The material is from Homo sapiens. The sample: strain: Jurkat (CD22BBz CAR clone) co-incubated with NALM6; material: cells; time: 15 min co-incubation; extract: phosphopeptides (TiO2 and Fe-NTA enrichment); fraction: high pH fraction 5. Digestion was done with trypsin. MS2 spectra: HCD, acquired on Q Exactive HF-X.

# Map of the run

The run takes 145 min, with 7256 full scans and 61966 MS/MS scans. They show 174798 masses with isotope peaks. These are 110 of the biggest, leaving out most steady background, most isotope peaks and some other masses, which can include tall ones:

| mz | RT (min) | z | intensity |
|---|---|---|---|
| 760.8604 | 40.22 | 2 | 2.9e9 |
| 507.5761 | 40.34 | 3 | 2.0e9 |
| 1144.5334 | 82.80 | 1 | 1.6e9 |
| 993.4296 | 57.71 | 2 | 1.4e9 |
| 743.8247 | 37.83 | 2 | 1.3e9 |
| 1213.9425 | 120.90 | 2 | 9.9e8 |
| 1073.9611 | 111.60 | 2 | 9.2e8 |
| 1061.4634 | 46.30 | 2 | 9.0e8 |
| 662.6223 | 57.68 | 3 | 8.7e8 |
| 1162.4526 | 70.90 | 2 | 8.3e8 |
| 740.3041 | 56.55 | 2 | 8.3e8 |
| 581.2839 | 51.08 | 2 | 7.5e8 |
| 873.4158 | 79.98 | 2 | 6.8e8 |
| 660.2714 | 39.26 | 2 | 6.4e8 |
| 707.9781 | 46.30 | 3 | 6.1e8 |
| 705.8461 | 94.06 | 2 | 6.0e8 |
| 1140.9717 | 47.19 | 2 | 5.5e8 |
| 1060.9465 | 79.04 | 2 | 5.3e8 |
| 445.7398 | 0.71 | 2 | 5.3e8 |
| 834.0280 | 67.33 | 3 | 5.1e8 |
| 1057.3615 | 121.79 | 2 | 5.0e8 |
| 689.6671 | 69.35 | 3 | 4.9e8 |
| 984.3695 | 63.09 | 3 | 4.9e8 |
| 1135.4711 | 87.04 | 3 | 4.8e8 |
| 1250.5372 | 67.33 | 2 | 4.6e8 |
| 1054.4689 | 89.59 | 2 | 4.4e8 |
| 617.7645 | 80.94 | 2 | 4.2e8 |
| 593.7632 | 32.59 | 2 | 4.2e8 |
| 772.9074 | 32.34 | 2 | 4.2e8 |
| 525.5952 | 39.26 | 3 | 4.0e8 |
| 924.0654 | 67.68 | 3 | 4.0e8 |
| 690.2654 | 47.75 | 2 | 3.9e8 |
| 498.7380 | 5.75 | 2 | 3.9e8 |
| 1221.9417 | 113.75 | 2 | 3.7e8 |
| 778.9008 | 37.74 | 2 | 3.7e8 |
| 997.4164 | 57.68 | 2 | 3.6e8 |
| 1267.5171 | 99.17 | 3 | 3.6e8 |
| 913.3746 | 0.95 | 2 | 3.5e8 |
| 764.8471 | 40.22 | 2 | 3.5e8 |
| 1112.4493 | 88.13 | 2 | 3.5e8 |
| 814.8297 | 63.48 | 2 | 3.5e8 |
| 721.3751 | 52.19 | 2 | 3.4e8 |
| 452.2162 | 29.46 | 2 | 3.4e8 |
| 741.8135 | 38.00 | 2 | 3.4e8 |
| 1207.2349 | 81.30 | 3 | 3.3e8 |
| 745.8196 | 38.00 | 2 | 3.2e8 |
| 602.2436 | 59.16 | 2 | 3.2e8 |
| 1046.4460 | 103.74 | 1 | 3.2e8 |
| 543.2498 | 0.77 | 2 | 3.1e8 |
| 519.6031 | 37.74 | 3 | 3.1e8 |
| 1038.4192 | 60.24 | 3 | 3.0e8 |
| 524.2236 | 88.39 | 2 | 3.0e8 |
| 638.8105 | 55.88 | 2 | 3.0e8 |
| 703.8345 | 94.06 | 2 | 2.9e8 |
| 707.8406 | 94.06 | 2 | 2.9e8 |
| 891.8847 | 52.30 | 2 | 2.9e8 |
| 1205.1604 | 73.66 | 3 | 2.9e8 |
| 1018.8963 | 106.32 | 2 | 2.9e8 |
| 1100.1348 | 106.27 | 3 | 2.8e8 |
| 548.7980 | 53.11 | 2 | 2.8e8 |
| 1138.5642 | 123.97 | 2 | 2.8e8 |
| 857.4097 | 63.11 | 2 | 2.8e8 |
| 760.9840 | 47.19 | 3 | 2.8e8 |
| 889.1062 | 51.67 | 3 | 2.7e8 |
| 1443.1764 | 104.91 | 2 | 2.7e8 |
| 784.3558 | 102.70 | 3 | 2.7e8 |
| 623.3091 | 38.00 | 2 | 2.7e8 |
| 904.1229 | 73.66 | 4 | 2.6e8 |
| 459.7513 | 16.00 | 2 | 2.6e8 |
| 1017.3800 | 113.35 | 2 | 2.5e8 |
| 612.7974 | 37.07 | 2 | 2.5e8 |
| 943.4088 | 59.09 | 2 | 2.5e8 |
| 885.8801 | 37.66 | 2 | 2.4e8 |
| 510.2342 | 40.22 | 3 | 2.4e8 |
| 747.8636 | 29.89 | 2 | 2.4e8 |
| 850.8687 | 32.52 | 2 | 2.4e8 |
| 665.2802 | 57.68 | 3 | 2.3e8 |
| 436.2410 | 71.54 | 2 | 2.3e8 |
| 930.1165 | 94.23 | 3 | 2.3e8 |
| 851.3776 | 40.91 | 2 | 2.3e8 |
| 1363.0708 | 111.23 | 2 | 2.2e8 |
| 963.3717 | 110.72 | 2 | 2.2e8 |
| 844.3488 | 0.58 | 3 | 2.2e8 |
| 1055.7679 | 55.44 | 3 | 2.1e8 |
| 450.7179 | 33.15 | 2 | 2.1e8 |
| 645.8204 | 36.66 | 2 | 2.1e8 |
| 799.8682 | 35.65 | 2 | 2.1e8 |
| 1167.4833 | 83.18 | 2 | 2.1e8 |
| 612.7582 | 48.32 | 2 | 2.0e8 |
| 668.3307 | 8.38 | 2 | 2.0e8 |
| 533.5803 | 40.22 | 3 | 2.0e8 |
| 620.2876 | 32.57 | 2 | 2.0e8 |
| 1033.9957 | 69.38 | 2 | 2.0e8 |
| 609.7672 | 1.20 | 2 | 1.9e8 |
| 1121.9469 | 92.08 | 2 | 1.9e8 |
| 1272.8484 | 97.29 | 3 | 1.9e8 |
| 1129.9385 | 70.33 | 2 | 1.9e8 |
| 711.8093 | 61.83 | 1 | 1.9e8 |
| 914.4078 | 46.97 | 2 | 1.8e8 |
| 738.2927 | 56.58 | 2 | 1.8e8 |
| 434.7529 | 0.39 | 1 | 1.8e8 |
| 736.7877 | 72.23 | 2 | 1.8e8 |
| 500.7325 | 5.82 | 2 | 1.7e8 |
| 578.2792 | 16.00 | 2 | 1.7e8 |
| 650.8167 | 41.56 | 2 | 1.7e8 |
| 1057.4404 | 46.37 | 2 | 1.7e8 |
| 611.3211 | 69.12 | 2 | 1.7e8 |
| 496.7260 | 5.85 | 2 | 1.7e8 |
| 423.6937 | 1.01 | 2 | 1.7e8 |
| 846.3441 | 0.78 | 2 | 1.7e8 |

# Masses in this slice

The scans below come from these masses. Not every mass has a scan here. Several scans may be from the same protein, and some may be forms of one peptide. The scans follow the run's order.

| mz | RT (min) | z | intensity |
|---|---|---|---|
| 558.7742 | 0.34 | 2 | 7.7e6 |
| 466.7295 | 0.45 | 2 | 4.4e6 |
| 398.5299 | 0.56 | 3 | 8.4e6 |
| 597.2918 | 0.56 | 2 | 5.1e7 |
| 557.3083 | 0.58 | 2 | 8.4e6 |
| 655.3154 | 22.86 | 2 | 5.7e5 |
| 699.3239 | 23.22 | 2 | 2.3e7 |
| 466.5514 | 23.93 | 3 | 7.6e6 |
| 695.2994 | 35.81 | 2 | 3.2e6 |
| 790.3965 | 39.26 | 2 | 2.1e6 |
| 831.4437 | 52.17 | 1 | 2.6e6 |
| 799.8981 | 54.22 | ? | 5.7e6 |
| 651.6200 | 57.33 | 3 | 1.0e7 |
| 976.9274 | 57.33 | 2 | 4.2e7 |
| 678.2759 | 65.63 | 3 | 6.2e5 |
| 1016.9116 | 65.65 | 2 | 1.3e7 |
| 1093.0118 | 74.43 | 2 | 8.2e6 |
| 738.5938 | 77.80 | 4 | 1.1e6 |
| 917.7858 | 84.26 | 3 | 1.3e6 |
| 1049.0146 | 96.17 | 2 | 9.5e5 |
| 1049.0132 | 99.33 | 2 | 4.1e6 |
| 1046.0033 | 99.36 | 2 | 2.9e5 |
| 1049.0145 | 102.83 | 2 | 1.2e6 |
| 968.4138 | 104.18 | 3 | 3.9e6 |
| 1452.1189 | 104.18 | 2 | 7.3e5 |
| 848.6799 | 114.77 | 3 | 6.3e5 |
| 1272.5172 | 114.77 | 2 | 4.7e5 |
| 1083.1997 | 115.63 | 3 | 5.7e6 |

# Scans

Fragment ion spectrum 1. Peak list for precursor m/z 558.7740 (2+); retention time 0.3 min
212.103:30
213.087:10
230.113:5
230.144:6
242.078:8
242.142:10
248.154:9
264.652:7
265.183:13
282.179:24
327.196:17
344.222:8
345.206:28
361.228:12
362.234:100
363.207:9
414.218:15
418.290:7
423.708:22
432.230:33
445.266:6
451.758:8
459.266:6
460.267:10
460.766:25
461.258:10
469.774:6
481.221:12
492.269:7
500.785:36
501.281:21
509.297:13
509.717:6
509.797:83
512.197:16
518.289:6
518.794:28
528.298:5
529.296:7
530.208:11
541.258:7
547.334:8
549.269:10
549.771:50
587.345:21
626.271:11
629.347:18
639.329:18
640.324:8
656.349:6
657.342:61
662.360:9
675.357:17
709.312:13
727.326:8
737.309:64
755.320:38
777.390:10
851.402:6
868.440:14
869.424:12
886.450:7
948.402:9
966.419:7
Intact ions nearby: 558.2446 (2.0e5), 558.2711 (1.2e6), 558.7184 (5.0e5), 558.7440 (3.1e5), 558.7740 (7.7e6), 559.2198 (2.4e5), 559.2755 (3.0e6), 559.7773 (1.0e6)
Peak assignments: {"212.103": "PN internal", "248.154": "y(2)-NH3", "265.183": "y(2)", "344.222": "y(3)-H2O", "345.206": "y(3)-NH3", "362.234": "y(3)", "363.207": "b(3)", "432.230": "b(4)-H3PO4", "445.266": "y(8)-H3PO4++", "509.797": "p-H3PO4++", "512.197": "b(4)-H2O", "530.208": "b(4)", "549.771": "p-H2O++", "587.345": "y(5)", "657.342": "b(6)-H3PO4", "727.326": "a(6)", "737.309": "b(6)-H2O", "755.320": "b(6)", "868.440": "b(8)-H3PO4", "948.402": "b(8)-H2O", "966.419": "b(8)"}
Candidate peptides:
1) EAR(+6)S(ph)PQPNK(+4) (0.99)

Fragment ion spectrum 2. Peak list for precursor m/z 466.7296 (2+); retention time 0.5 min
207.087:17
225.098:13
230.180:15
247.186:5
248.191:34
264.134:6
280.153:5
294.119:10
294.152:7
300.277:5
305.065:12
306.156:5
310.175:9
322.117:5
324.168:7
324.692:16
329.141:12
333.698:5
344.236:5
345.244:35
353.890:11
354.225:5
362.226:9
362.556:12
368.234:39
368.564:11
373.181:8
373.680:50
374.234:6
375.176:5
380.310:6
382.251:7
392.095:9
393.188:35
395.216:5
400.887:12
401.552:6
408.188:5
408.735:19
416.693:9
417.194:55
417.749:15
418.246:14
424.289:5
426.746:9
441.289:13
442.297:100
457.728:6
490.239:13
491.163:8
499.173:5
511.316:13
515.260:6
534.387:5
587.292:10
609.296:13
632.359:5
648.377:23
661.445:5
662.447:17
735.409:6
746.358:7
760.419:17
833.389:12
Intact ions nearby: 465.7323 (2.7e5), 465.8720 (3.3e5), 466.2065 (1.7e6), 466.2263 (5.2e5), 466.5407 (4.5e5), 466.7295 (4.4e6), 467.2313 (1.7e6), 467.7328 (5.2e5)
Peak assignments: {"207.087": "SH-H2O internal", "225.098": "SH internal", "230.180": "y(2)-H2O", "248.191": "y(2)", "294.152": "b(6)-H3PO4++", "305.065": "HS(ph) internal", "306.156": "b(3)-H2O", "324.168": "b(3)", "324.692": "y(6)-H3PO4++", "345.244": "y(3)", "373.680": "y(6)++", "392.095": "SHS(ph) internal", "393.188": "b(4)-H3PO4", "408.188": "y(7)-H2O++", "417.194": "y(7)++", "424.289": "y(4)-H2O", "442.297": "y(4)", "457.728": "p-H2O++", "490.239": "b(5)-H3PO4", "491.163": "b(4)", "499.173": "HS(ph)PP internal", "511.316": "y(5)-H3PO4", "587.292": "b(6)-H3PO4", "609.296": "y(5)", "648.377": "y(6)-H3PO4", "735.409": "y(7)-H3PO4", "746.358": "y(6)", "833.389": "y(7)"}
Candidate peptides:
1) VSHS(ph)PPPK(+4) (0.99)

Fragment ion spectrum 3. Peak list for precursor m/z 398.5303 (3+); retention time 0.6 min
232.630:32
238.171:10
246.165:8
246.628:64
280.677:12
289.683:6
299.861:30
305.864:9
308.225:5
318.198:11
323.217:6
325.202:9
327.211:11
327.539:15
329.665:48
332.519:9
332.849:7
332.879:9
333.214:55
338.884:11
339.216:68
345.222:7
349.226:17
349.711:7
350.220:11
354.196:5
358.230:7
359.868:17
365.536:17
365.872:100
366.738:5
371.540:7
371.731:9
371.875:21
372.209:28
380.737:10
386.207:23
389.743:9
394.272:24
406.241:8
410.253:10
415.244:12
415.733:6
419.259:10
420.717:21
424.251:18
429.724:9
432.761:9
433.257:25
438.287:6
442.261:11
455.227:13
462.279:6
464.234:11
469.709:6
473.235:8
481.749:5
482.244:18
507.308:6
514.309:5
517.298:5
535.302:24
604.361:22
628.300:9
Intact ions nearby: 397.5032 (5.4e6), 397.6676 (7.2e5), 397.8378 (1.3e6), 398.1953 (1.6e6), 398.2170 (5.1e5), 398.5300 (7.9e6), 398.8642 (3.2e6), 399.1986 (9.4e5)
Peak assignments: {"238.171": "y(2)", "246.165": "b(4)-H3PO4++", "246.628": "b(3)++", "308.225": "b(2)-NH3", "325.202": "y(3)", "329.665": "b(5)-H3PO4++", "365.872": "p-H3PO4+++", "386.207": "b(6)-H3PO4++", "394.272": "b(3)-H3PO4", "429.724": "b(7)-H3PO4++", "438.287": "y(4)", "469.709": "b(7)-H2O++", "473.235": "b(8)-H3PO4++", "507.308": "y(5)-H3PO4", "604.361": "y(6)-H3PO4"}
Candidate peptides:
1) R(+6)R(+6)S(ph)PS(ph)LSSK(+4) (0.99)

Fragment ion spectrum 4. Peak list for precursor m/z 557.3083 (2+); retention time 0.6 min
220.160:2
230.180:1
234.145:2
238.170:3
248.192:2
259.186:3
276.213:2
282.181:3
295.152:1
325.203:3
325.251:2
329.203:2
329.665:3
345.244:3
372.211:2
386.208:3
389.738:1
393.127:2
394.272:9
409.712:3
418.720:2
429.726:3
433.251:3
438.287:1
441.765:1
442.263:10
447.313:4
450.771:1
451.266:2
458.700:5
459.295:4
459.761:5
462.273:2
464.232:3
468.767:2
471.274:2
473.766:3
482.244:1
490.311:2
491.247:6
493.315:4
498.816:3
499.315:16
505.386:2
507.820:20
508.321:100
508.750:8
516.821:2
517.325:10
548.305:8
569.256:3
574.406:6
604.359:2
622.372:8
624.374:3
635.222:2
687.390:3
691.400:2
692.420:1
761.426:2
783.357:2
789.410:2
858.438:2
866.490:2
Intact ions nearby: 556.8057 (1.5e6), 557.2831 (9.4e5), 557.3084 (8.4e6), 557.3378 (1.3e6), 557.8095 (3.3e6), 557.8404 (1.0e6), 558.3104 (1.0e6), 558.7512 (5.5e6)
Against scan 3, the neutral mass is about 79.97 Da lighter. The peaks in common include scan 3's y(2), y(3) and y(4).
Peak assignments: {"220.160": "y(2)-H2O", "238.170": "y(2)", "295.152": "b(4)++", "325.203": "y(3)", "325.251": "b(2)", "329.665": "b(5)-H2O++", "386.208": "b(6)-H2O++", "389.738": "b(7)-H3PO4++", "394.272": "b(3)-H3PO4", "429.726": "b(7)-H2O++", "433.251": "b(8)-H3PO4++", "438.287": "y(4)", "482.244": "b(8)++", "508.321": "p-H3PO4++", "548.305": "p-H2O++", "604.359": "y(6)-H2O", "622.372": "y(6)", "691.400": "y(7)-H3PO4", "761.426": "a(6)", "789.410": "b(6)", "858.438": "b(7)-H2O"}
Candidate peptides:
1) R(+6)R(+6)S(ph)PSLSSK(+4) (0.99)

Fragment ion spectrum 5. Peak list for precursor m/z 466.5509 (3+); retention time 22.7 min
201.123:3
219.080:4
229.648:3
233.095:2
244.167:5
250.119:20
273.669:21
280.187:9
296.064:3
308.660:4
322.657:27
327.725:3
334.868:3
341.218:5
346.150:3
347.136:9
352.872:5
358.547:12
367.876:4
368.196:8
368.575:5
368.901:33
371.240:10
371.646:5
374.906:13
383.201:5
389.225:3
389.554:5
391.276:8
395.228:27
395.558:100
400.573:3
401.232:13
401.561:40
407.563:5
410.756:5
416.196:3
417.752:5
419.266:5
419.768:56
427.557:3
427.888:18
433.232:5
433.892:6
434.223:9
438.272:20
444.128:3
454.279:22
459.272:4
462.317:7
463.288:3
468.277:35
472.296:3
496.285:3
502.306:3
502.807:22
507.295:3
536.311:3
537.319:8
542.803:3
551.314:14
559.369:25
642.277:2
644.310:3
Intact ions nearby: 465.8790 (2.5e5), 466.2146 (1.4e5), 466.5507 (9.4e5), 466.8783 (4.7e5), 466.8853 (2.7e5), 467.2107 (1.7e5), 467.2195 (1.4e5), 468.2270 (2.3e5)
Peak assignments: {"296.064": "b(2)", "327.725": "y(5)++", "368.196": "y(9)+++", "371.240": "y(6)++", "391.276": "y(3)", "419.768": "y(7)++", "433.892": "p-H3PO4+++", "434.223": "p-H3PO4+++ isotope", "454.279": "y(8)-H3PO4++", "502.807": "y(9)-H3PO4++"}
Candidate peptides:
1) QS(ph)PS(ph)PSTR(+6)PIR(+6) (0.99)

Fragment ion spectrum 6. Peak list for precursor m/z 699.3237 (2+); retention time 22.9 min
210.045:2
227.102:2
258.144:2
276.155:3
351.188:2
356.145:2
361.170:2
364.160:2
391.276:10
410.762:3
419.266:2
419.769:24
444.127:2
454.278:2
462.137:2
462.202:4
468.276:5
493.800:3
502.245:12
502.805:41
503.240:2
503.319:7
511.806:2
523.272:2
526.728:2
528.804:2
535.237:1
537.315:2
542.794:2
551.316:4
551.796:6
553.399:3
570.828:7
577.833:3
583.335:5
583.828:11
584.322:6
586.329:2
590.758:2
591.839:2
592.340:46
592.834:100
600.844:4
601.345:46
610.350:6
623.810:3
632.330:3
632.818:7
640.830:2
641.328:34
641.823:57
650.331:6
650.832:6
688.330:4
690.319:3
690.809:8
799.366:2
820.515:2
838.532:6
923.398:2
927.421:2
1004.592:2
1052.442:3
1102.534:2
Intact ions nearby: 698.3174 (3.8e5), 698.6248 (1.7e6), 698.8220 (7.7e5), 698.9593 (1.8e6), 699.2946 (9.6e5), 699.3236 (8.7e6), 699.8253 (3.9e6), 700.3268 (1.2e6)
Peak assignments: {"391.276": "y(3)", "410.762": "y(7)-H2O++", "419.769": "y(7)++", "454.278": "y(8)-H3PO4++", "462.137": "b(4)-H3PO4", "502.805": "y(9)-H3PO4++", "542.794": "y(9)-H2O++", "551.796": "y(9)++", "553.399": "y(4)", "650.331": "p-H3PO4++", "650.832": "p-H3PO4++ isotope", "690.319": "p-H2O++", "690.809": "p-NH3++", "820.515": "y(7)-H2O", "838.532": "y(7)"}
Candidate peptides:
1) QS(ph)PS(ph)PSTR(+6)PIR(+6) (0.99)

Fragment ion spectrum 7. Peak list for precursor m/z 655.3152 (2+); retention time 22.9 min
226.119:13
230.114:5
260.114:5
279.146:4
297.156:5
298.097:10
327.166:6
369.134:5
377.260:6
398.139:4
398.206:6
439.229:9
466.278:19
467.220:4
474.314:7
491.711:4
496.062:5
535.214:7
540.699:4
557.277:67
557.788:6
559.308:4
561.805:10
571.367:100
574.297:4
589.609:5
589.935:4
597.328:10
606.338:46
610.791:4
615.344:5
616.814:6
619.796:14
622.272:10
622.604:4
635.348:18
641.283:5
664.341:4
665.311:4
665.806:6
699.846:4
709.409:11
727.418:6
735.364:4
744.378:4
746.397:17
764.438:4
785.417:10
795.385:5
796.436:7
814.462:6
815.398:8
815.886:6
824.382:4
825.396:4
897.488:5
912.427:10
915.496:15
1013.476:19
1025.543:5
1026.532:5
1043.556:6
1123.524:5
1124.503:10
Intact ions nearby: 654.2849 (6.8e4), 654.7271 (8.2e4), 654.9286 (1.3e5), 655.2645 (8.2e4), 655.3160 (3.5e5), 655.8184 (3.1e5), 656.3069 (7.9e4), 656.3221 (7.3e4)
Peak assignments: {"226.119": "PQ internal", "230.114": "QT internal", "279.146": "b(3)-H2O", "297.156": "b(3)", "327.166": "PQT internal", "377.260": "y(3)", "398.206": "b(4)", "467.220": "b(5)-H2O", "474.314": "y(4)", "571.367": "y(5)", "610.791": "y(11)-H2O++", "619.796": "y(11)++", "641.283": "b(7)-H3PO4", "727.418": "y(7)-H3PO4", "825.396": "y(7)", "912.427": "y(8)", "915.496": "y(9)-H3PO4", "1013.476": "y(9)", "1043.556": "y(10)-H3PO4", "1123.524": "y(10)-H2O", "1124.503": "y(10)-NH3"}
Candidate peptides:
1) APQTSSS(ph)PPPVR(+6) (0.60)
2) APQTSS(ph)SPPPVR(+6) (0.40)
Localization is not certain.

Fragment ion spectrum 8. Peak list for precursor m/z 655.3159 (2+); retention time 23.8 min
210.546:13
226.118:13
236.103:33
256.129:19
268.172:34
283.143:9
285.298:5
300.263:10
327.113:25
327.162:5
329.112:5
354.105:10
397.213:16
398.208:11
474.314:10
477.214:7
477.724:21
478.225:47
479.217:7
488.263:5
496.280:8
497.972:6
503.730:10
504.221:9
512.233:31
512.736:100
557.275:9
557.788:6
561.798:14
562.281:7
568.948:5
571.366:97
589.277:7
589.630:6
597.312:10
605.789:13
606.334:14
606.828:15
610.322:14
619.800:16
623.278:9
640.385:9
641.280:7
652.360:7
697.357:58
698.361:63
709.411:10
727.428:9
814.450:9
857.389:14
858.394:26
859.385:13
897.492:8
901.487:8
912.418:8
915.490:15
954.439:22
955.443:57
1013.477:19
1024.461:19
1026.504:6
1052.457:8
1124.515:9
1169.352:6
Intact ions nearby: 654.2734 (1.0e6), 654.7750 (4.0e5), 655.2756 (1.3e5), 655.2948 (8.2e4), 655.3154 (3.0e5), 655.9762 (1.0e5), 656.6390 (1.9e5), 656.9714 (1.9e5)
Peak assignments: {"398.208": "b(4)", "474.314": "y(4)", "571.366": "y(5)", "606.334": "p-H3PO4++", "619.800": "y(11)++", "640.385": "y(6)-H3PO4", "727.428": "y(7)-H3PO4", "814.450": "y(8)-H3PO4", "912.418": "y(8)", "915.490": "y(9)-H3PO4", "1013.477": "y(9)", "1124.515": "y(10)-NH3"}
Candidate peptides:
1) APQTSSS(ph)PPPVR(+6) (0.65)
2) APQTSS(ph)SPPPVR(+6) (0.10)
3) APQTS(ph)SSPPPVR(+6) (0.05)
Localization is not certain.

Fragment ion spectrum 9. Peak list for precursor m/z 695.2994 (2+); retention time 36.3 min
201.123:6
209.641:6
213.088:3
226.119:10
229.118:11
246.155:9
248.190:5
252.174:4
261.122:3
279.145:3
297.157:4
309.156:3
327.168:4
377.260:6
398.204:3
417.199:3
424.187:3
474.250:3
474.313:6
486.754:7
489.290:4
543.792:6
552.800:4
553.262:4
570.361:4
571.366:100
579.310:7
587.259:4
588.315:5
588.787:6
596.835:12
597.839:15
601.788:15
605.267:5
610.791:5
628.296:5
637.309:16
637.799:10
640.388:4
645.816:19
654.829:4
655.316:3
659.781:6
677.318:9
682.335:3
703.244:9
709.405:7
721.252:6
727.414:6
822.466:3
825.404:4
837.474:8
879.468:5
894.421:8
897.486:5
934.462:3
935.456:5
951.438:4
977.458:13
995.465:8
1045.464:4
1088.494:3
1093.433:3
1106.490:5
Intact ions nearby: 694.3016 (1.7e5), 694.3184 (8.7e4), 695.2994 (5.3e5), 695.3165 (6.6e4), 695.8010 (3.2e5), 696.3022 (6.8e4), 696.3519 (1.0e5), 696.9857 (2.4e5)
Peak assignments: {"279.145": "b(3)-H2O", "297.157": "b(3)", "309.156": "PQT-H2O internal", "327.168": "PQT internal", "377.260": "y(3)", "398.204": "b(4)", "474.313": "y(4)", "571.366": "y(5)", "610.791": "y(11)-H3PO4++", "640.388": "y(6)-H3PO4", "659.781": "y(11)++", "721.252": "b(7)-H3PO4", "727.414": "y(7)-H3PO4", "825.404": "y(7)", "894.421": "y(8)-H3PO4", "995.465": "y(9)-H3PO4", "1093.433": "y(9)"}
Candidate peptides:
1) APQTS(ph)SS(ph)PPPVR(+6) (0.90)

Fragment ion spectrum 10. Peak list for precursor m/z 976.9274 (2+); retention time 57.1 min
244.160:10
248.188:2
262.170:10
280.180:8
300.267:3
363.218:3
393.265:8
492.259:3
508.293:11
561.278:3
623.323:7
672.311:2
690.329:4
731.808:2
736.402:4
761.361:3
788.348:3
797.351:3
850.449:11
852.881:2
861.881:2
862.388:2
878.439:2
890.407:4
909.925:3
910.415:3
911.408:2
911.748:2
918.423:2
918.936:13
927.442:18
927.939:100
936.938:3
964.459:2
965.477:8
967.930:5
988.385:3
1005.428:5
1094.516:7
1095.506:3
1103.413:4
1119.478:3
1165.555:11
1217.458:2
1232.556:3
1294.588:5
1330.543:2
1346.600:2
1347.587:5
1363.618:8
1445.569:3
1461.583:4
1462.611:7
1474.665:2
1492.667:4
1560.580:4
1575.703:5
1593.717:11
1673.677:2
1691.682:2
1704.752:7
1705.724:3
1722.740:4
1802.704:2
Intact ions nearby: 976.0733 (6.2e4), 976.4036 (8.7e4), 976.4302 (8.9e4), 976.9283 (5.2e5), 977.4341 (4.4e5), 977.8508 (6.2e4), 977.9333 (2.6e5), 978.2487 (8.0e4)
Peak assignments: {"244.160": "b(2)-H2O", "262.170": "b(2)", "280.180": "y(2)", "363.218": "b(3)", "393.265": "y(3)", "492.259": "b(4)", "508.293": "y(4)", "561.278": "b(5)-H3PO4", "623.323": "y(5)", "690.329": "b(6)-H3PO4", "731.808": "b(13)-H3PO4++", "736.402": "y(6)", "761.361": "b(7)-H3PO4", "788.348": "b(14)-H3PO4++", "797.351": "y(14)-H3PO4++", "850.449": "y(7)", "852.881": "b(15)-H3PO4++", "861.881": "y(15)-H3PO4++", "862.388": "y(15)-H3PO4++ isotope", "890.407": "b(8)-H3PO4", "927.939": "p-H3PO4++", "965.477": "y(8)", "967.930": "p-H2O++", "988.385": "b(8)", "1005.428": "b(9)-H3PO4", "1094.516": "y(9)", "1103.413": "b(9)", "1119.478": "b(10)-H3PO4", "1165.555": "y(10)", "1217.458": "b(10)", "1232.556": "b(11)-H3PO4", "1294.588": "y(11)", "1330.543": "b(11)", "1347.587": "b(12)-H3PO4", "1363.618": "y(12)-H3PO4", "1445.569": "b(12)", "1461.583": "y(12)", "1462.611": "b(13)-H3PO4", "1492.667": "y(13)-H3PO4", "1560.580": "b(13)", "1575.703": "b(14)-H3PO4", "1593.717": "y(14)-H3PO4", "1673.677": "b(14)", "1691.682": "y(14)", "1704.752": "b(15)-H3PO4", "1722.740": "y(15)-H3PO4", "1802.704": "b(15)"}
Candidate peptides:
1) K(+4)ETES(ph)EAEDNLDDLEK(+4) (0.99)

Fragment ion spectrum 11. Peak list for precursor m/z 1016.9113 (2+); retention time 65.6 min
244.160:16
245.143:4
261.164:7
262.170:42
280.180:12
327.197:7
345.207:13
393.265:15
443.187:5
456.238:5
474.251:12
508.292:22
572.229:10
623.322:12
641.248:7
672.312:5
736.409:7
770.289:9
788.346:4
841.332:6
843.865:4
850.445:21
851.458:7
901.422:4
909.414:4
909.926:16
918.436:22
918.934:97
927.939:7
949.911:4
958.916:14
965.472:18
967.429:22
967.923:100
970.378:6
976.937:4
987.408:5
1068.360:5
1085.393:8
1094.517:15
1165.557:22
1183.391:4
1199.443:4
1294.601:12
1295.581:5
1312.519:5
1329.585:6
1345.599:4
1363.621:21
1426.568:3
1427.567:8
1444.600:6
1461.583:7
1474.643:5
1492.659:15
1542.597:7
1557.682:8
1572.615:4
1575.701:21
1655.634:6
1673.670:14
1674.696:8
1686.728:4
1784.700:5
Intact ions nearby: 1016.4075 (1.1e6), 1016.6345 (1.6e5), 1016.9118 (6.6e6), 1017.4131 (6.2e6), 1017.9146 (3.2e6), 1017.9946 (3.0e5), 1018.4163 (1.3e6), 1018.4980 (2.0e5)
Relative to scan 10, this peptide measures about 79.97 Da heavier. Recurring here: scan 10's y(5), y(6), y(7), y(8), y(9), y(10), y(11) and y(12). Moved by the same mass: that scan's b(3) to 443.187, b(4) to 572.229, b(8) to 1068.360, b(9) to 1183.391.
Peak assignments: {"244.160": "b(2)-H2O", "245.143": "b(2)-NH3", "262.170": "b(2)", "280.180": "y(2)", "345.207": "b(3)-H3PO4", "393.265": "y(3)", "443.187": "b(3)", "474.251": "b(4)-H3PO4", "508.292": "y(4)", "572.229": "b(4)", "623.322": "y(5)", "641.248": "b(5)-H3PO4", "736.409": "y(6)", "770.289": "b(6)-H3PO4", "841.332": "b(7)-H3PO4", "850.445": "y(7)", "965.472": "y(8)", "967.923": "p-H3PO4++", "970.378": "b(8)-H3PO4", "1068.360": "b(8)", "1085.393": "b(9)-H3PO4", "1094.517": "y(9)", "1165.557": "y(10)", "1183.391": "b(9)", "1199.443": "b(10)-H3PO4", "1294.601": "y(11)", "1312.519": "b(11)-H3PO4", "1363.621": "y(12)-H3PO4", "1427.567": "b(12)-H3PO4", "1461.583": "y(12)", "1492.659": "y(13)-H3PO4", "1542.597": "b(13)-H3PO4", "1572.615": "y(13)-H2O", "1673.670": "y(14)-H3PO4", "1784.700": "b(15)-H3PO4"}
Candidate peptides:
1) K(+4)ET(ph)ES(ph)EAEDNLDDLEK(+4) (0.99)

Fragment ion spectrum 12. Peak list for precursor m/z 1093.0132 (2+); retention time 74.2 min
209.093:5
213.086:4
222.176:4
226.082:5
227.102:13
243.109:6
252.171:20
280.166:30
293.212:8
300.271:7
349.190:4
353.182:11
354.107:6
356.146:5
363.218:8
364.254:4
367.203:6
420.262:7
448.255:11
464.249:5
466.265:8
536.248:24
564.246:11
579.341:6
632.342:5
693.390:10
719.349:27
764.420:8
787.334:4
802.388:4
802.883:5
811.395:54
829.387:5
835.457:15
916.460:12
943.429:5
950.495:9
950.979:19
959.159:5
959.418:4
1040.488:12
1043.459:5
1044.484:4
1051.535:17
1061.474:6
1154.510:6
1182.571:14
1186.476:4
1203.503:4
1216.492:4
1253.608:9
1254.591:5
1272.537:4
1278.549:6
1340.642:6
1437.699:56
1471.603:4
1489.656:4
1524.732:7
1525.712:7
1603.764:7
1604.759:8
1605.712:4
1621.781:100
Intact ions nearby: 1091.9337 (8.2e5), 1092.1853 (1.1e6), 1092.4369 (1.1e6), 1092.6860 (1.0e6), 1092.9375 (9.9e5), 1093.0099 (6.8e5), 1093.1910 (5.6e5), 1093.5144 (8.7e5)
Peak assignments: {"222.176": "y(2)", "293.212": "y(3)", "353.182": "b(4)-H3PO4", "354.107": "b(3)", "364.254": "y(4)", "466.265": "b(5)-H3PO4", "536.248": "a(5)", "564.246": "b(5)", "579.341": "y(6)", "693.390": "y(7)", "719.349": "y(15)++", "764.420": "y(8)", "802.388": "y(17)-H2O++", "802.883": "y(17)-NH3++", "811.395": "y(17)++", "835.457": "y(9)", "916.460": "y(19)++", "950.495": "y(10)", "950.979": "y(20)-H3PO4++", "1051.535": "y(11)", "1182.571": "y(12)", "1253.608": "y(13)", "1340.642": "y(14)", "1437.699": "y(15)", "1524.732": "y(16)", "1603.764": "y(17)-H2O", "1604.759": "y(17)-NH3", "1621.781": "y(17)"}
Candidate peptides:
1) VSS(ph)PLPSPSAMTDAANSQAAAK(+4) (0.95)

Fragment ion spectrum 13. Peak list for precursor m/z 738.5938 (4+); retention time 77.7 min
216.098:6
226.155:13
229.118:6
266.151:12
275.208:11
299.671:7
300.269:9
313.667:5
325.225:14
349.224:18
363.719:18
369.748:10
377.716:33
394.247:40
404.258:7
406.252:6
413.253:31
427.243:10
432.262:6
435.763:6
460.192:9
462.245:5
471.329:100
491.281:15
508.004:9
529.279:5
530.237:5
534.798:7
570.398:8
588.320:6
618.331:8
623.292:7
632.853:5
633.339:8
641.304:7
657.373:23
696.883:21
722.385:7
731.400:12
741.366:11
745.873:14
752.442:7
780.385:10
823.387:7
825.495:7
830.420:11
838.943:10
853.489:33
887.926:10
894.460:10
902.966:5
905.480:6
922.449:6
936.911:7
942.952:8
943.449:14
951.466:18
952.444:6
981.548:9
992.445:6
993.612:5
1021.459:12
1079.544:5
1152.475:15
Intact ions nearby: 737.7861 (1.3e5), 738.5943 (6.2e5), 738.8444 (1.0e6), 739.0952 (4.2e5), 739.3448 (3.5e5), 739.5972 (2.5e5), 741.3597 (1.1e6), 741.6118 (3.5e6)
Peak assignments: {"216.098": "QS internal", "226.155": "b(2)", "266.151": "PPA internal", "275.208": "y(2)", "325.225": "PVK internal", "369.748": "y(7)++", "377.716": "b(8)-H3PO4++", "394.247": "b(4)", "404.258": "y(8)-H3PO4++", "471.329": "y(4)", "491.281": "b(10)-H3PO4++", "534.798": "b(11)-H3PO4++", "570.398": "y(5)", "657.373": "b(7)-H3PO4", "696.883": "y(13)-H3PO4++", "745.873": "y(13)++", "780.385": "y(14)-H3PO4++", "853.489": "b(9)-H3PO4", "887.926": "y(16)-H3PO4++", "905.480": "y(8)", "936.911": "y(16)++", "951.466": "b(9)", "981.548": "b(10)-H3PO4"}
Candidate peptides:
1) KPPAPPS(ph)PVQSQS(ph)PSTNWS(ph)PAVPVKK (0.95)

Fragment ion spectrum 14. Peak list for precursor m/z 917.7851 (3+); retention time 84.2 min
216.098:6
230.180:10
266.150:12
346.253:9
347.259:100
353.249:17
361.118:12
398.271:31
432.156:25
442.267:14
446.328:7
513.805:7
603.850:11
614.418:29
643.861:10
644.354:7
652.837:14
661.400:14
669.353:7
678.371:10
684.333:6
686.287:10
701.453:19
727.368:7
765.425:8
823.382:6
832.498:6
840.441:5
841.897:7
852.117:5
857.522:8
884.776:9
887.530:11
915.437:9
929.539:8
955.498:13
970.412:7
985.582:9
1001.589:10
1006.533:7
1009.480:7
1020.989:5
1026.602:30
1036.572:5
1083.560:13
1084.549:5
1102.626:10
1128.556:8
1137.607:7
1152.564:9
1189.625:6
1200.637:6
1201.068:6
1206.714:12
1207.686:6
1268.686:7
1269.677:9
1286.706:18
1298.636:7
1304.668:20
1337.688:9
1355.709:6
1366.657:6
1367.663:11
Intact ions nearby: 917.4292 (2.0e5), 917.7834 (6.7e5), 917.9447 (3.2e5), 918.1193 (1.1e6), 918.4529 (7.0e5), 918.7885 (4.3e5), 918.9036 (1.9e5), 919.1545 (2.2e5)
Peak assignments: {"216.098": "QS internal", "230.180": "b(2)", "266.150": "PPA internal", "347.259": "y(3)", "398.271": "b(4)", "446.328": "y(4)", "614.418": "y(6)", "643.861": "y(12)++", "661.400": "b(7)-H3PO4", "678.371": "y(13)-H3PO4++", "684.333": "b(13)-H3PO4++", "701.453": "y(7)", "727.368": "y(13)++", "857.522": "b(9)-H3PO4", "887.530": "y(8)", "955.498": "b(9)", "985.582": "b(10)-H3PO4", "1001.589": "y(9)", "1083.560": "b(10)", "1102.626": "y(10)", "1128.556": "y(21)-H3PO4++", "1152.564": "b(11)-H2O", "1268.686": "y(12)-H2O", "1269.677": "y(12)-NH3", "1286.706": "y(12)", "1298.636": "b(12)", "1355.709": "y(13)-H3PO4", "1367.663": "b(13)-H3PO4"}
Candidate peptides:
1) K(+4)PPAPPS(ph)PVQSQS(ph)PSTNWSPAVPVK(+4) (0.95)
2) K(+4)PPAPPS(ph)PVQS(ph)QSPSTNWSPAVPVK(+4) (0.05)
Localization is not certain.

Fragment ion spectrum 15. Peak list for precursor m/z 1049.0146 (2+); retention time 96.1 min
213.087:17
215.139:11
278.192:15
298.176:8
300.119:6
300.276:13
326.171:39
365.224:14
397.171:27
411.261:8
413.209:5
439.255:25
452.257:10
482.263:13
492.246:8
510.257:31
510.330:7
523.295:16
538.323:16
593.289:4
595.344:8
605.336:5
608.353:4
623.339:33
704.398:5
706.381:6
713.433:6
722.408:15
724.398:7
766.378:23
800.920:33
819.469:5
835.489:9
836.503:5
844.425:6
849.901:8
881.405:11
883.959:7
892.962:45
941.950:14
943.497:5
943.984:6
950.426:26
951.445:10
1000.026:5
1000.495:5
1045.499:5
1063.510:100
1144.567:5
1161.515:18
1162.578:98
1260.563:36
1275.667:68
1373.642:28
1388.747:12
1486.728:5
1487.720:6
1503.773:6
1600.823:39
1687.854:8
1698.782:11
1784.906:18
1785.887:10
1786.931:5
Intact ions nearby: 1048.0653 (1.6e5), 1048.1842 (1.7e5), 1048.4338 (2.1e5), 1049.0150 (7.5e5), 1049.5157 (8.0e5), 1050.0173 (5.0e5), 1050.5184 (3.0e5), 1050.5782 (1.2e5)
Peak assignments: {"213.087": "PD internal", "215.139": "b(2)", "278.192": "y(2)", "300.119": "SPD internal", "326.171": "PDI internal", "365.224": "y(3)", "397.171": "PSPD internal", "439.255": "PDII internal", "452.257": "y(4)", "510.257": "PSPDI internal", "523.295": "y(5)", "538.323": "PDIIV internal", "593.289": "b(6)-H2O", "623.339": "PSPDII internal", "706.381": "b(7)-H2O", "724.398": "b(7)", "766.378": "y(7)", "800.920": "y(15)-H3PO4++", "819.469": "b(8)-H2O", "844.425": "y(16)-H3PO4++", "849.901": "y(15)++", "881.405": "y(8)", "892.962": "y(17)-H3PO4++", "941.950": "y(17)++", "943.497": "y(18)-H3PO4++", "950.426": "y(9)-H3PO4", "1000.026": "p-H3PO4++", "1063.510": "y(10)-H3PO4", "1162.578": "y(11)-H3PO4", "1260.563": "y(11)", "1275.667": "y(12)-H3PO4", "1373.642": "y(12)", "1388.747": "y(13)-H3PO4", "1486.728": "y(13)", "1487.720": "y(13) isotope", "1503.773": "y(14)-H3PO4", "1600.823": "y(15)-H3PO4", "1687.854": "y(16)-H3PO4", "1784.906": "y(17)-H3PO4"}
Candidate peptides:
1) LTPSPDIIVLS(ph)DNEASSPR(+6) (0.99)

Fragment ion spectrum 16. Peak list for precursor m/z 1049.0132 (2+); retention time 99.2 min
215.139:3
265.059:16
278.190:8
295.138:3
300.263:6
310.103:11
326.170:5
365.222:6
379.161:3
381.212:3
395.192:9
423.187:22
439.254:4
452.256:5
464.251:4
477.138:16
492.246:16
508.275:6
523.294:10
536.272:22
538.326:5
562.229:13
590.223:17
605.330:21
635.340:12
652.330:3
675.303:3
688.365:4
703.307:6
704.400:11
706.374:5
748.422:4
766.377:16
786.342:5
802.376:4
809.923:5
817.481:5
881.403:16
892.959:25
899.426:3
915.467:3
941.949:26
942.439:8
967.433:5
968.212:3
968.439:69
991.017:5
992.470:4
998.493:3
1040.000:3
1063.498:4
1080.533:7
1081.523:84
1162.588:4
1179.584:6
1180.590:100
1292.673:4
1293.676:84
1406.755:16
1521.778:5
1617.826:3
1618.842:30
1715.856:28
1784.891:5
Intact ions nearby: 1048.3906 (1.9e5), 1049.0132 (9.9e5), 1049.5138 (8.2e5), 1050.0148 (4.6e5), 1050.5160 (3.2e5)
The same precursor as scan 15, but 3 min later. A modification may sit on another residue here, which would move the fragments between the two sites. Shared peaks include scan 15's b(2), y(2), y(3), y(4), y(5), y(7), y(8) and y(17)++.
Peak assignments: {"215.139": "b(2)", "265.059": "PS(ph) internal", "278.190": "y(2)", "326.170": "PDI internal", "365.222": "y(3)", "381.212": "b(4)-H3PO4", "439.254": "PDII internal", "452.256": "y(4)", "477.138": "PS(ph)PD internal", "523.294": "y(5)", "538.326": "PDIIV internal", "590.223": "PS(ph)PDI internal", "652.330": "y(6)", "703.307": "PS(ph)PDII internal", "706.374": "b(7)-H3PO4", "766.377": "y(7)", "786.342": "b(7)-H2O", "809.923": "y(15)++", "881.403": "y(8)", "892.959": "y(17)-H3PO4++", "899.426": "b(8)-H2O", "941.949": "y(17)++", "968.439": "y(9)", "992.470": "y(18)++", "998.493": "b(9)-H2O", "1040.000": "p-H2O++", "1063.498": "y(10)-H2O", "1081.523": "y(10)", "1162.588": "y(11)-H2O", "1180.590": "y(11)", "1293.676": "y(12)", "1406.755": "y(13)", "1521.778": "y(14)", "1618.842": "y(15)", "1784.891": "y(17)-H3PO4"}
Candidate peptides:
1) LTPS(ph)PDIIVLSDNEASSPR(+6) (0.99)

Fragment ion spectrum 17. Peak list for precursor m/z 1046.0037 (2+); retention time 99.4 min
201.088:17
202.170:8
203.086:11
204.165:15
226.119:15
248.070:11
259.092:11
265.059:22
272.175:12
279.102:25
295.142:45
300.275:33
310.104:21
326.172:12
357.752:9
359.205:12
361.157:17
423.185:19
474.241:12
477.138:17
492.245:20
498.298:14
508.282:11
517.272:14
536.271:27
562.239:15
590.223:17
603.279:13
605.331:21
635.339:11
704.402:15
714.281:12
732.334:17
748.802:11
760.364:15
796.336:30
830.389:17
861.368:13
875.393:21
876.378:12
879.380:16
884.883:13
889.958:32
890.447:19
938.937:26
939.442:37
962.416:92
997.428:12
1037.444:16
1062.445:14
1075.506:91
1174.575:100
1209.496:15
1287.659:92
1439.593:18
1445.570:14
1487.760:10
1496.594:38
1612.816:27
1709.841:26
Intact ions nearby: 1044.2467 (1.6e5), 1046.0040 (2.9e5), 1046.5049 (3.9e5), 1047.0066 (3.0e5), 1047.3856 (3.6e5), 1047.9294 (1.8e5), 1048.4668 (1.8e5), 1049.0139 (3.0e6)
Compared with scan 16, the neutral mass is about 6.02 Da lighter. Shifted by that mass: that scan's y(2) to 272.175, y(3) to 359.205, y(5) to 517.272, y(7) to 760.364, y(8) to 875.393.
Peak assignments: {"272.175": "y(2)", "326.172": "PDI internal", "359.205": "y(3)", "477.138": "PS(ph)PD internal", "517.272": "y(5)", "590.223": "PS(ph)PDI internal", "760.364": "y(7)", "875.393": "y(8)", "889.958": "y(17)-H3PO4++", "938.937": "y(17)++", "939.442": "y(17)++ isotope", "962.416": "y(9)", "1075.506": "y(10)", "1174.575": "y(11)", "1287.659": "y(12)", "1612.816": "y(15)"}
Candidate peptides:
1) LTPS(ph)PDIIVLSDNEASSPR (0.95)

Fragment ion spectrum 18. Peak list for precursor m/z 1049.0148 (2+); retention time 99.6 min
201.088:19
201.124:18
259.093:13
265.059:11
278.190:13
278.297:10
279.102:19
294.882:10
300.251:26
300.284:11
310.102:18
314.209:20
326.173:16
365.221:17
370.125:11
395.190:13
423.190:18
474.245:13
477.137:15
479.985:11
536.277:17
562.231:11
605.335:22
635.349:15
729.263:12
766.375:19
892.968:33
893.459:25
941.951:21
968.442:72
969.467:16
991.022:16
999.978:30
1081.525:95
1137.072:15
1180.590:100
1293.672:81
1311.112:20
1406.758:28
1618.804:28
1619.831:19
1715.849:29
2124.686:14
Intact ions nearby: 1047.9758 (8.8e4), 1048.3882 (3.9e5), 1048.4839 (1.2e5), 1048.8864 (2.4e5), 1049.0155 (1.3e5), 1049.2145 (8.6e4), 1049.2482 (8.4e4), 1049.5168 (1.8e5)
Same precursor as scan 15, but 3 min later. A modification may sit on another residue here, which would move the fragments between the two sites. Shared peaks include that scan's y(2), y(3), y(7) and y(17)++.
Peak assignments: {"201.088": "EA internal", "201.124": "LS internal", "265.059": "PS(ph) internal", "278.190": "y(2)", "326.173": "PDI internal", "365.221": "y(3)", "477.137": "PS(ph)PD internal", "766.375": "y(7)", "892.968": "y(17)-H3PO4++", "941.951": "y(17)++", "968.442": "y(9)", "1081.525": "y(10)", "1180.590": "y(11)", "1293.672": "y(12)", "1406.758": "y(13)"}
Candidate peptides:
1) LTPS(ph)PDIIVLSDNEASSPR(+6) (0.95)

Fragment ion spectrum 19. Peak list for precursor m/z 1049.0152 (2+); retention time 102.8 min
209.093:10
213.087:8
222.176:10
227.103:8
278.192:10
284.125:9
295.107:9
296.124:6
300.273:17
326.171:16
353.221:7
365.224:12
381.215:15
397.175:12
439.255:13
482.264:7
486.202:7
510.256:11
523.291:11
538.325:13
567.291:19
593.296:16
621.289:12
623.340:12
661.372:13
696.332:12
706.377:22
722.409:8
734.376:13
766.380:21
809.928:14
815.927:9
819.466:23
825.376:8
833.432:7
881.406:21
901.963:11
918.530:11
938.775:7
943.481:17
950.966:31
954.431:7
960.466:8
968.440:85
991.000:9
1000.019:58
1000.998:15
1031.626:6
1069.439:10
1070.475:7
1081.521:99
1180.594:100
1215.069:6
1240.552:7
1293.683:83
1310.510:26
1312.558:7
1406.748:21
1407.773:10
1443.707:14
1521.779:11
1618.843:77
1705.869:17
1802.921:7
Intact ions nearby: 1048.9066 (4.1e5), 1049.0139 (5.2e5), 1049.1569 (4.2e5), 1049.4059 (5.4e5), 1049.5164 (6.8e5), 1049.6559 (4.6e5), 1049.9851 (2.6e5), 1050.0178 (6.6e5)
Same precursor as scan 18, but 3 min later. A modification may sit on another residue here, which would move the fragments between the two sites. Shared peaks include scan 18's y(2), y(3), y(7), y(9), y(10), y(11), y(12) and y(13).
Peak assignments: {"213.087": "PD internal", "278.192": "y(2)", "295.107": "b(2)", "326.171": "PDI internal", "365.224": "y(3)", "381.215": "b(4)-H3PO4", "397.175": "PSPD internal", "439.255": "PDII internal", "510.256": "PSPDI internal", "523.291": "y(5)", "538.325": "PDIIV internal", "593.296": "b(6)-H3PO4", "623.340": "PSPDII internal", "706.377": "b(7)-H3PO4", "766.380": "y(7)", "809.928": "y(15)++", "819.466": "b(8)-H3PO4", "881.406": "y(8)", "901.963": "y(17)++", "918.530": "b(9)-H3PO4", "943.481": "y(18)-H3PO4++", "968.440": "y(9)", "1000.019": "p-H3PO4++", "1031.626": "b(10)-H3PO4", "1081.521": "y(10)", "1180.594": "y(11)", "1293.683": "y(12)", "1406.748": "y(13)", "1521.779": "y(14)", "1618.843": "y(15)", "1705.869": "y(16)", "1802.921": "y(17)"}
Candidate peptides:
1) LT(ph)PSPDIIVLSDNEASSPR(+6) (0.98)

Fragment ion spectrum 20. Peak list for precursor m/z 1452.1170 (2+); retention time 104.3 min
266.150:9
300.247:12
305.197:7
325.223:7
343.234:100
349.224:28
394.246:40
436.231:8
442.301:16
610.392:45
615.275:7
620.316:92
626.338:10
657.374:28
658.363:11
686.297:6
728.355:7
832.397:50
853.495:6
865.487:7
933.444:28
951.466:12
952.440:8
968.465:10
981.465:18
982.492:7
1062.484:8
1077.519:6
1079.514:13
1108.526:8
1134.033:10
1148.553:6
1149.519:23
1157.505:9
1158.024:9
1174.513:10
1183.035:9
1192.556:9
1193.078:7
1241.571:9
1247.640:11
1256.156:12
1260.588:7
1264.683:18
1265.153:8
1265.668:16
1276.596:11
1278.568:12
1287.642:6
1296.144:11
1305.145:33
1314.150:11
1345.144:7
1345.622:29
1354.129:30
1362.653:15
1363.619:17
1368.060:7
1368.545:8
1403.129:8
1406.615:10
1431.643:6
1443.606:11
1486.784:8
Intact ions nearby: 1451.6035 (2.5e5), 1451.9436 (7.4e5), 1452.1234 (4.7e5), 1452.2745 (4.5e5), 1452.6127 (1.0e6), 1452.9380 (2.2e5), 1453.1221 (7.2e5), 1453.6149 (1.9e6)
Peak assignments: {"266.150": "PPA internal", "305.197": "b(3)-H2O", "325.223": "y(3)-H2O", "343.234": "y(3)", "394.246": "b(4)", "442.301": "y(4)", "610.392": "y(6)", "657.374": "b(7)-H3PO4", "853.495": "b(9)-H3PO4", "865.487": "y(8)-H3PO4", "933.444": "b(9)-H2O", "951.466": "b(9)", "1062.484": "b(10)-NH3", "1077.519": "y(9)", "1079.514": "b(10)", "1148.553": "b(11)-H3PO4", "1264.683": "y(12)-H3PO4", "1276.596": "b(12)-H3PO4", "1345.622": "y(12)-NH3", "1362.653": "y(12)", "1403.129": "p-H3PO4++", "1431.643": "y(13)-H3PO4", "1443.606": "p-NH3++"}
Candidate peptides:
1) KPPAPPS(ph)PVQS(ph)QS(ph)PSTNWS(ph)PAVPVK (0.95)

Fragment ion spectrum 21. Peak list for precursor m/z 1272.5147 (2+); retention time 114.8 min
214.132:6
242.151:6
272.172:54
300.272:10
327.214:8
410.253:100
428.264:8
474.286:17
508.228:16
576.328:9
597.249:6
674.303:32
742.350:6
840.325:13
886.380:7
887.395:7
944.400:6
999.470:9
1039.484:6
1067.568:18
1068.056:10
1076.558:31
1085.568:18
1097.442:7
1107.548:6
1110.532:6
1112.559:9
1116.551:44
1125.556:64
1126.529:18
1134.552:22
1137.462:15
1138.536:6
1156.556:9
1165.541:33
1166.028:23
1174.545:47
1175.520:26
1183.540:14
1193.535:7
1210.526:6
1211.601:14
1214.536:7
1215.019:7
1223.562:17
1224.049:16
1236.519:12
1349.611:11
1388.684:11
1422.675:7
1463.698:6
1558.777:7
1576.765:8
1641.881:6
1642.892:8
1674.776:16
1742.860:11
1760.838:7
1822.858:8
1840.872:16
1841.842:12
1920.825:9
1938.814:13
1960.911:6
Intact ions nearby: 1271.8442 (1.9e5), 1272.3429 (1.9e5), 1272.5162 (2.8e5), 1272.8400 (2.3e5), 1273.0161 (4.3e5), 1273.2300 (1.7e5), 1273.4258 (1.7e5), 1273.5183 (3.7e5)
Peak assignments: {"214.132": "b(2)", "272.172": "y(2)", "327.214": "b(3)", "410.253": "b(4)-H3PO4", "508.228": "b(4)", "674.303": "b(6)-H3PO4", "742.350": "y(7)-H3PO4", "840.325": "y(7)", "886.380": "b(8)-H3PO4", "999.470": "b(9)-H3PO4", "1097.442": "b(9)", "1112.559": "b(10)-H3PO4", "1137.462": "y(10)-H3PO4", "1210.526": "b(10)", "1236.519": "y(11)-H3PO4", "1349.611": "y(12)-H3PO4", "1422.675": "b(12)", "1674.776": "y(15)-H3PO4", "1938.814": "y(17)-H3PO4"}
Candidate peptides:
1) GRLT(ph)PS(ph)PDIIVLS(ph)DNEASS(ph)PR (0.95)

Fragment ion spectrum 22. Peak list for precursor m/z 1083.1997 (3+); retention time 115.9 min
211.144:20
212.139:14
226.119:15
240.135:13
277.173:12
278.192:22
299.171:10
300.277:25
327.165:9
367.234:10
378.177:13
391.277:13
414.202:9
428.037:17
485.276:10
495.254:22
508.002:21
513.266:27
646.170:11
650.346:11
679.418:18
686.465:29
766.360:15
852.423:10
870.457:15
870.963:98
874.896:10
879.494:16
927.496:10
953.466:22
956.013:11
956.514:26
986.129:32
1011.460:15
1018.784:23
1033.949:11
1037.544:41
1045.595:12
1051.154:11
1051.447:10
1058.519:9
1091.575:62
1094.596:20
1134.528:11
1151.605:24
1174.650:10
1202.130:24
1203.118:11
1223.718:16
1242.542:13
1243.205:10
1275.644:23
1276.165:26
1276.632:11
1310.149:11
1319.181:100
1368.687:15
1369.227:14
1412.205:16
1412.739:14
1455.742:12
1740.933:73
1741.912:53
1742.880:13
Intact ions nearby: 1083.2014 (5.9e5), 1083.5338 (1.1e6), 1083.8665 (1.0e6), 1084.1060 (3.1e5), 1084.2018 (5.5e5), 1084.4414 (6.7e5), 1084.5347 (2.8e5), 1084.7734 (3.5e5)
Peak assignments: {"211.144": "LP internal", "226.119": "PQ internal", "240.135": "b(3)-H3PO4", "327.165": "b(4)-H3PO4", "414.202": "b(5)-H3PO4", "513.266": "b(6)-H3PO4", "650.346": "PQYEK(+4) internal", "679.418": "y(6)", "870.963": "y(15)++", "879.494": "y(8)", "927.496": "y(16)++", "956.013": "y(17)++", "1037.544": "y(18)++", "1091.575": "y(10)", "1151.605": "y(20)++", "1202.130": "y(21)++", "1223.718": "y(11)", "1275.644": "y(22)++", "1310.149": "y(23)-H2O++", "1319.181": "y(23)++", "1368.687": "y(24)++", "1412.205": "y(25)++", "1455.742": "y(26)++", "1740.933": "y(15)"}
Candidate peptides:
1) GS(ph)LSSVSFTDIYGLPQYEK(+4)PDAEGSQLLR(+6) (0.75)
2) GSLS(ph)SVSFTDIYGLPQYEK(+4)PDAEGSQLLR(+6) (0.15)
3) GSLSS(ph)VSFTDIYGLPQYEK(+4)PDAEGSQLLR(+6) (0.05)
Localization is not certain.

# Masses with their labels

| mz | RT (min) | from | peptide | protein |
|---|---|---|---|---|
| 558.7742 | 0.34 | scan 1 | EAR(+6)S(ph)PQPNK(+4) | SRRM1 |
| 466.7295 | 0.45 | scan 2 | VSHS(ph)PPPK(+4) | SRRM1 |
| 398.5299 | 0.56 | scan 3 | R(+6)R(+6)S(ph)PS(ph)LSSK(+4) | SRRM1 |
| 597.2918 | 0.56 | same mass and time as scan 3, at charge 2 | R(+6)R(+6)S(ph)PS(ph)LSSK(+4) | SRRM1 |
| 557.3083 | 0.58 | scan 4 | R(+6)R(+6)S(ph)PSLSSK(+4) | SRRM1 |
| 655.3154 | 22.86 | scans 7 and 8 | APQTSSS(ph)PPPVR(+6) (uncertain) | SRRM1, if the peptide is right |
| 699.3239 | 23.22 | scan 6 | QS(ph)PS(ph)PSTR(+6)PIR(+6) | SRRM1 |
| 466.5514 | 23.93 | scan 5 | QS(ph)PS(ph)PSTR(+6)PIR(+6) | SRRM1 |
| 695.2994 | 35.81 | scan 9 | APQTS(ph)SS(ph)PPPVR(+6) | SRRM1 |
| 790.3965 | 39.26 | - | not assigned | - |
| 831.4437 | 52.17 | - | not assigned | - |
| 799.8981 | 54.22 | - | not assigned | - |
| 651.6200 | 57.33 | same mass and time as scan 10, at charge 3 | K(+4)ETES(ph)EAEDNLDDLEK(+4) | SRRM1 |
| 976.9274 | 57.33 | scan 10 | K(+4)ETES(ph)EAEDNLDDLEK(+4) | SRRM1 |
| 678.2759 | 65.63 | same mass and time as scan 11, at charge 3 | K(+4)ET(ph)ES(ph)EAEDNLDDLEK(+4) | SRRM1 |
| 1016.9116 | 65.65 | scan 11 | K(+4)ET(ph)ES(ph)EAEDNLDDLEK(+4) | SRRM1 |
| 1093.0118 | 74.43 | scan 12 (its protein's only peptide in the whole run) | VSS(ph)PLPSPSAMTDAANSQAAAK(+4) | GATAD2B (rests on one peptide) |
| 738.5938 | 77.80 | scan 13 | KPPAPPS(ph)PVQSQS(ph)PSTNWS(ph)PAVPVKK | SRRM1 |
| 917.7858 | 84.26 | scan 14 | K(+4)PPAPPS(ph)PVQSQS(ph)PSTNWSPAVPVK(+4) (site uncertain) | SRRM1 |
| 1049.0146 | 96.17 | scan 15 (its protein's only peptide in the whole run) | LTPSPDIIVLS(ph)DNEASSPR(+6) | GATAD2B (rests on one peptide) |
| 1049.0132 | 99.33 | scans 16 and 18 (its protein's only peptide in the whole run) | LTPS(ph)PDIIVLSDNEASSPR(+6) | GATAD2B (rests on one peptide) |
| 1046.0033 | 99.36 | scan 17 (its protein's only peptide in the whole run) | LTPS(ph)PDIIVLSDNEASSPR | GATAD2B (rests on one peptide) |
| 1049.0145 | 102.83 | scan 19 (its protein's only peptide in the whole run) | LT(ph)PSPDIIVLSDNEASSPR(+6) | GATAD2B (rests on one peptide) |
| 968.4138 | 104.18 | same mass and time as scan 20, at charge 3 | KPPAPPS(ph)PVQS(ph)QS(ph)PSTNWS(ph)PAVPVK | SRRM1 |
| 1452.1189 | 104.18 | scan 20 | KPPAPPS(ph)PVQS(ph)QS(ph)PSTNWS(ph)PAVPVK | SRRM1 |
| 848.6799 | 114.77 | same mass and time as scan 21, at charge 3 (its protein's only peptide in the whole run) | GRLT(ph)PS(ph)PDIIVLS(ph)DNEASS(ph)PR | GATAD2B (rests on one peptide) |
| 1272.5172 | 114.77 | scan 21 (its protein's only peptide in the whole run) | GRLT(ph)PS(ph)PDIIVLS(ph)DNEASS(ph)PR | GATAD2B (rests on one peptide) |
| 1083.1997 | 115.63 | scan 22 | GS(ph)LSSVSFTDIYGLPQYEK(+4)PDAEGSQLLR(+6) (site uncertain) | WWC3 |

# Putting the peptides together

- Scans 1, 2, 3, 4, 5, 6, 7, 9, 10, 11, 13, 14 and 20: 8 peptides of Serine/arginine repetitive matrix protein 1 (SRRM1, Q8IYB3). These scans cover residues 635-642, 651-659, 672-680, 690-701, 712-722, 763-788 and 870-885 of its 904 residues. Scan 8 may belong here too.
- Scans 12, 15, 16, 17, 18, 19 and 21: 3 peptides of Transcriptional repressor p66-beta (GATAD2B, Q8WXI9). These scans cover residues 117-137 and 332-353 of its 593 residues.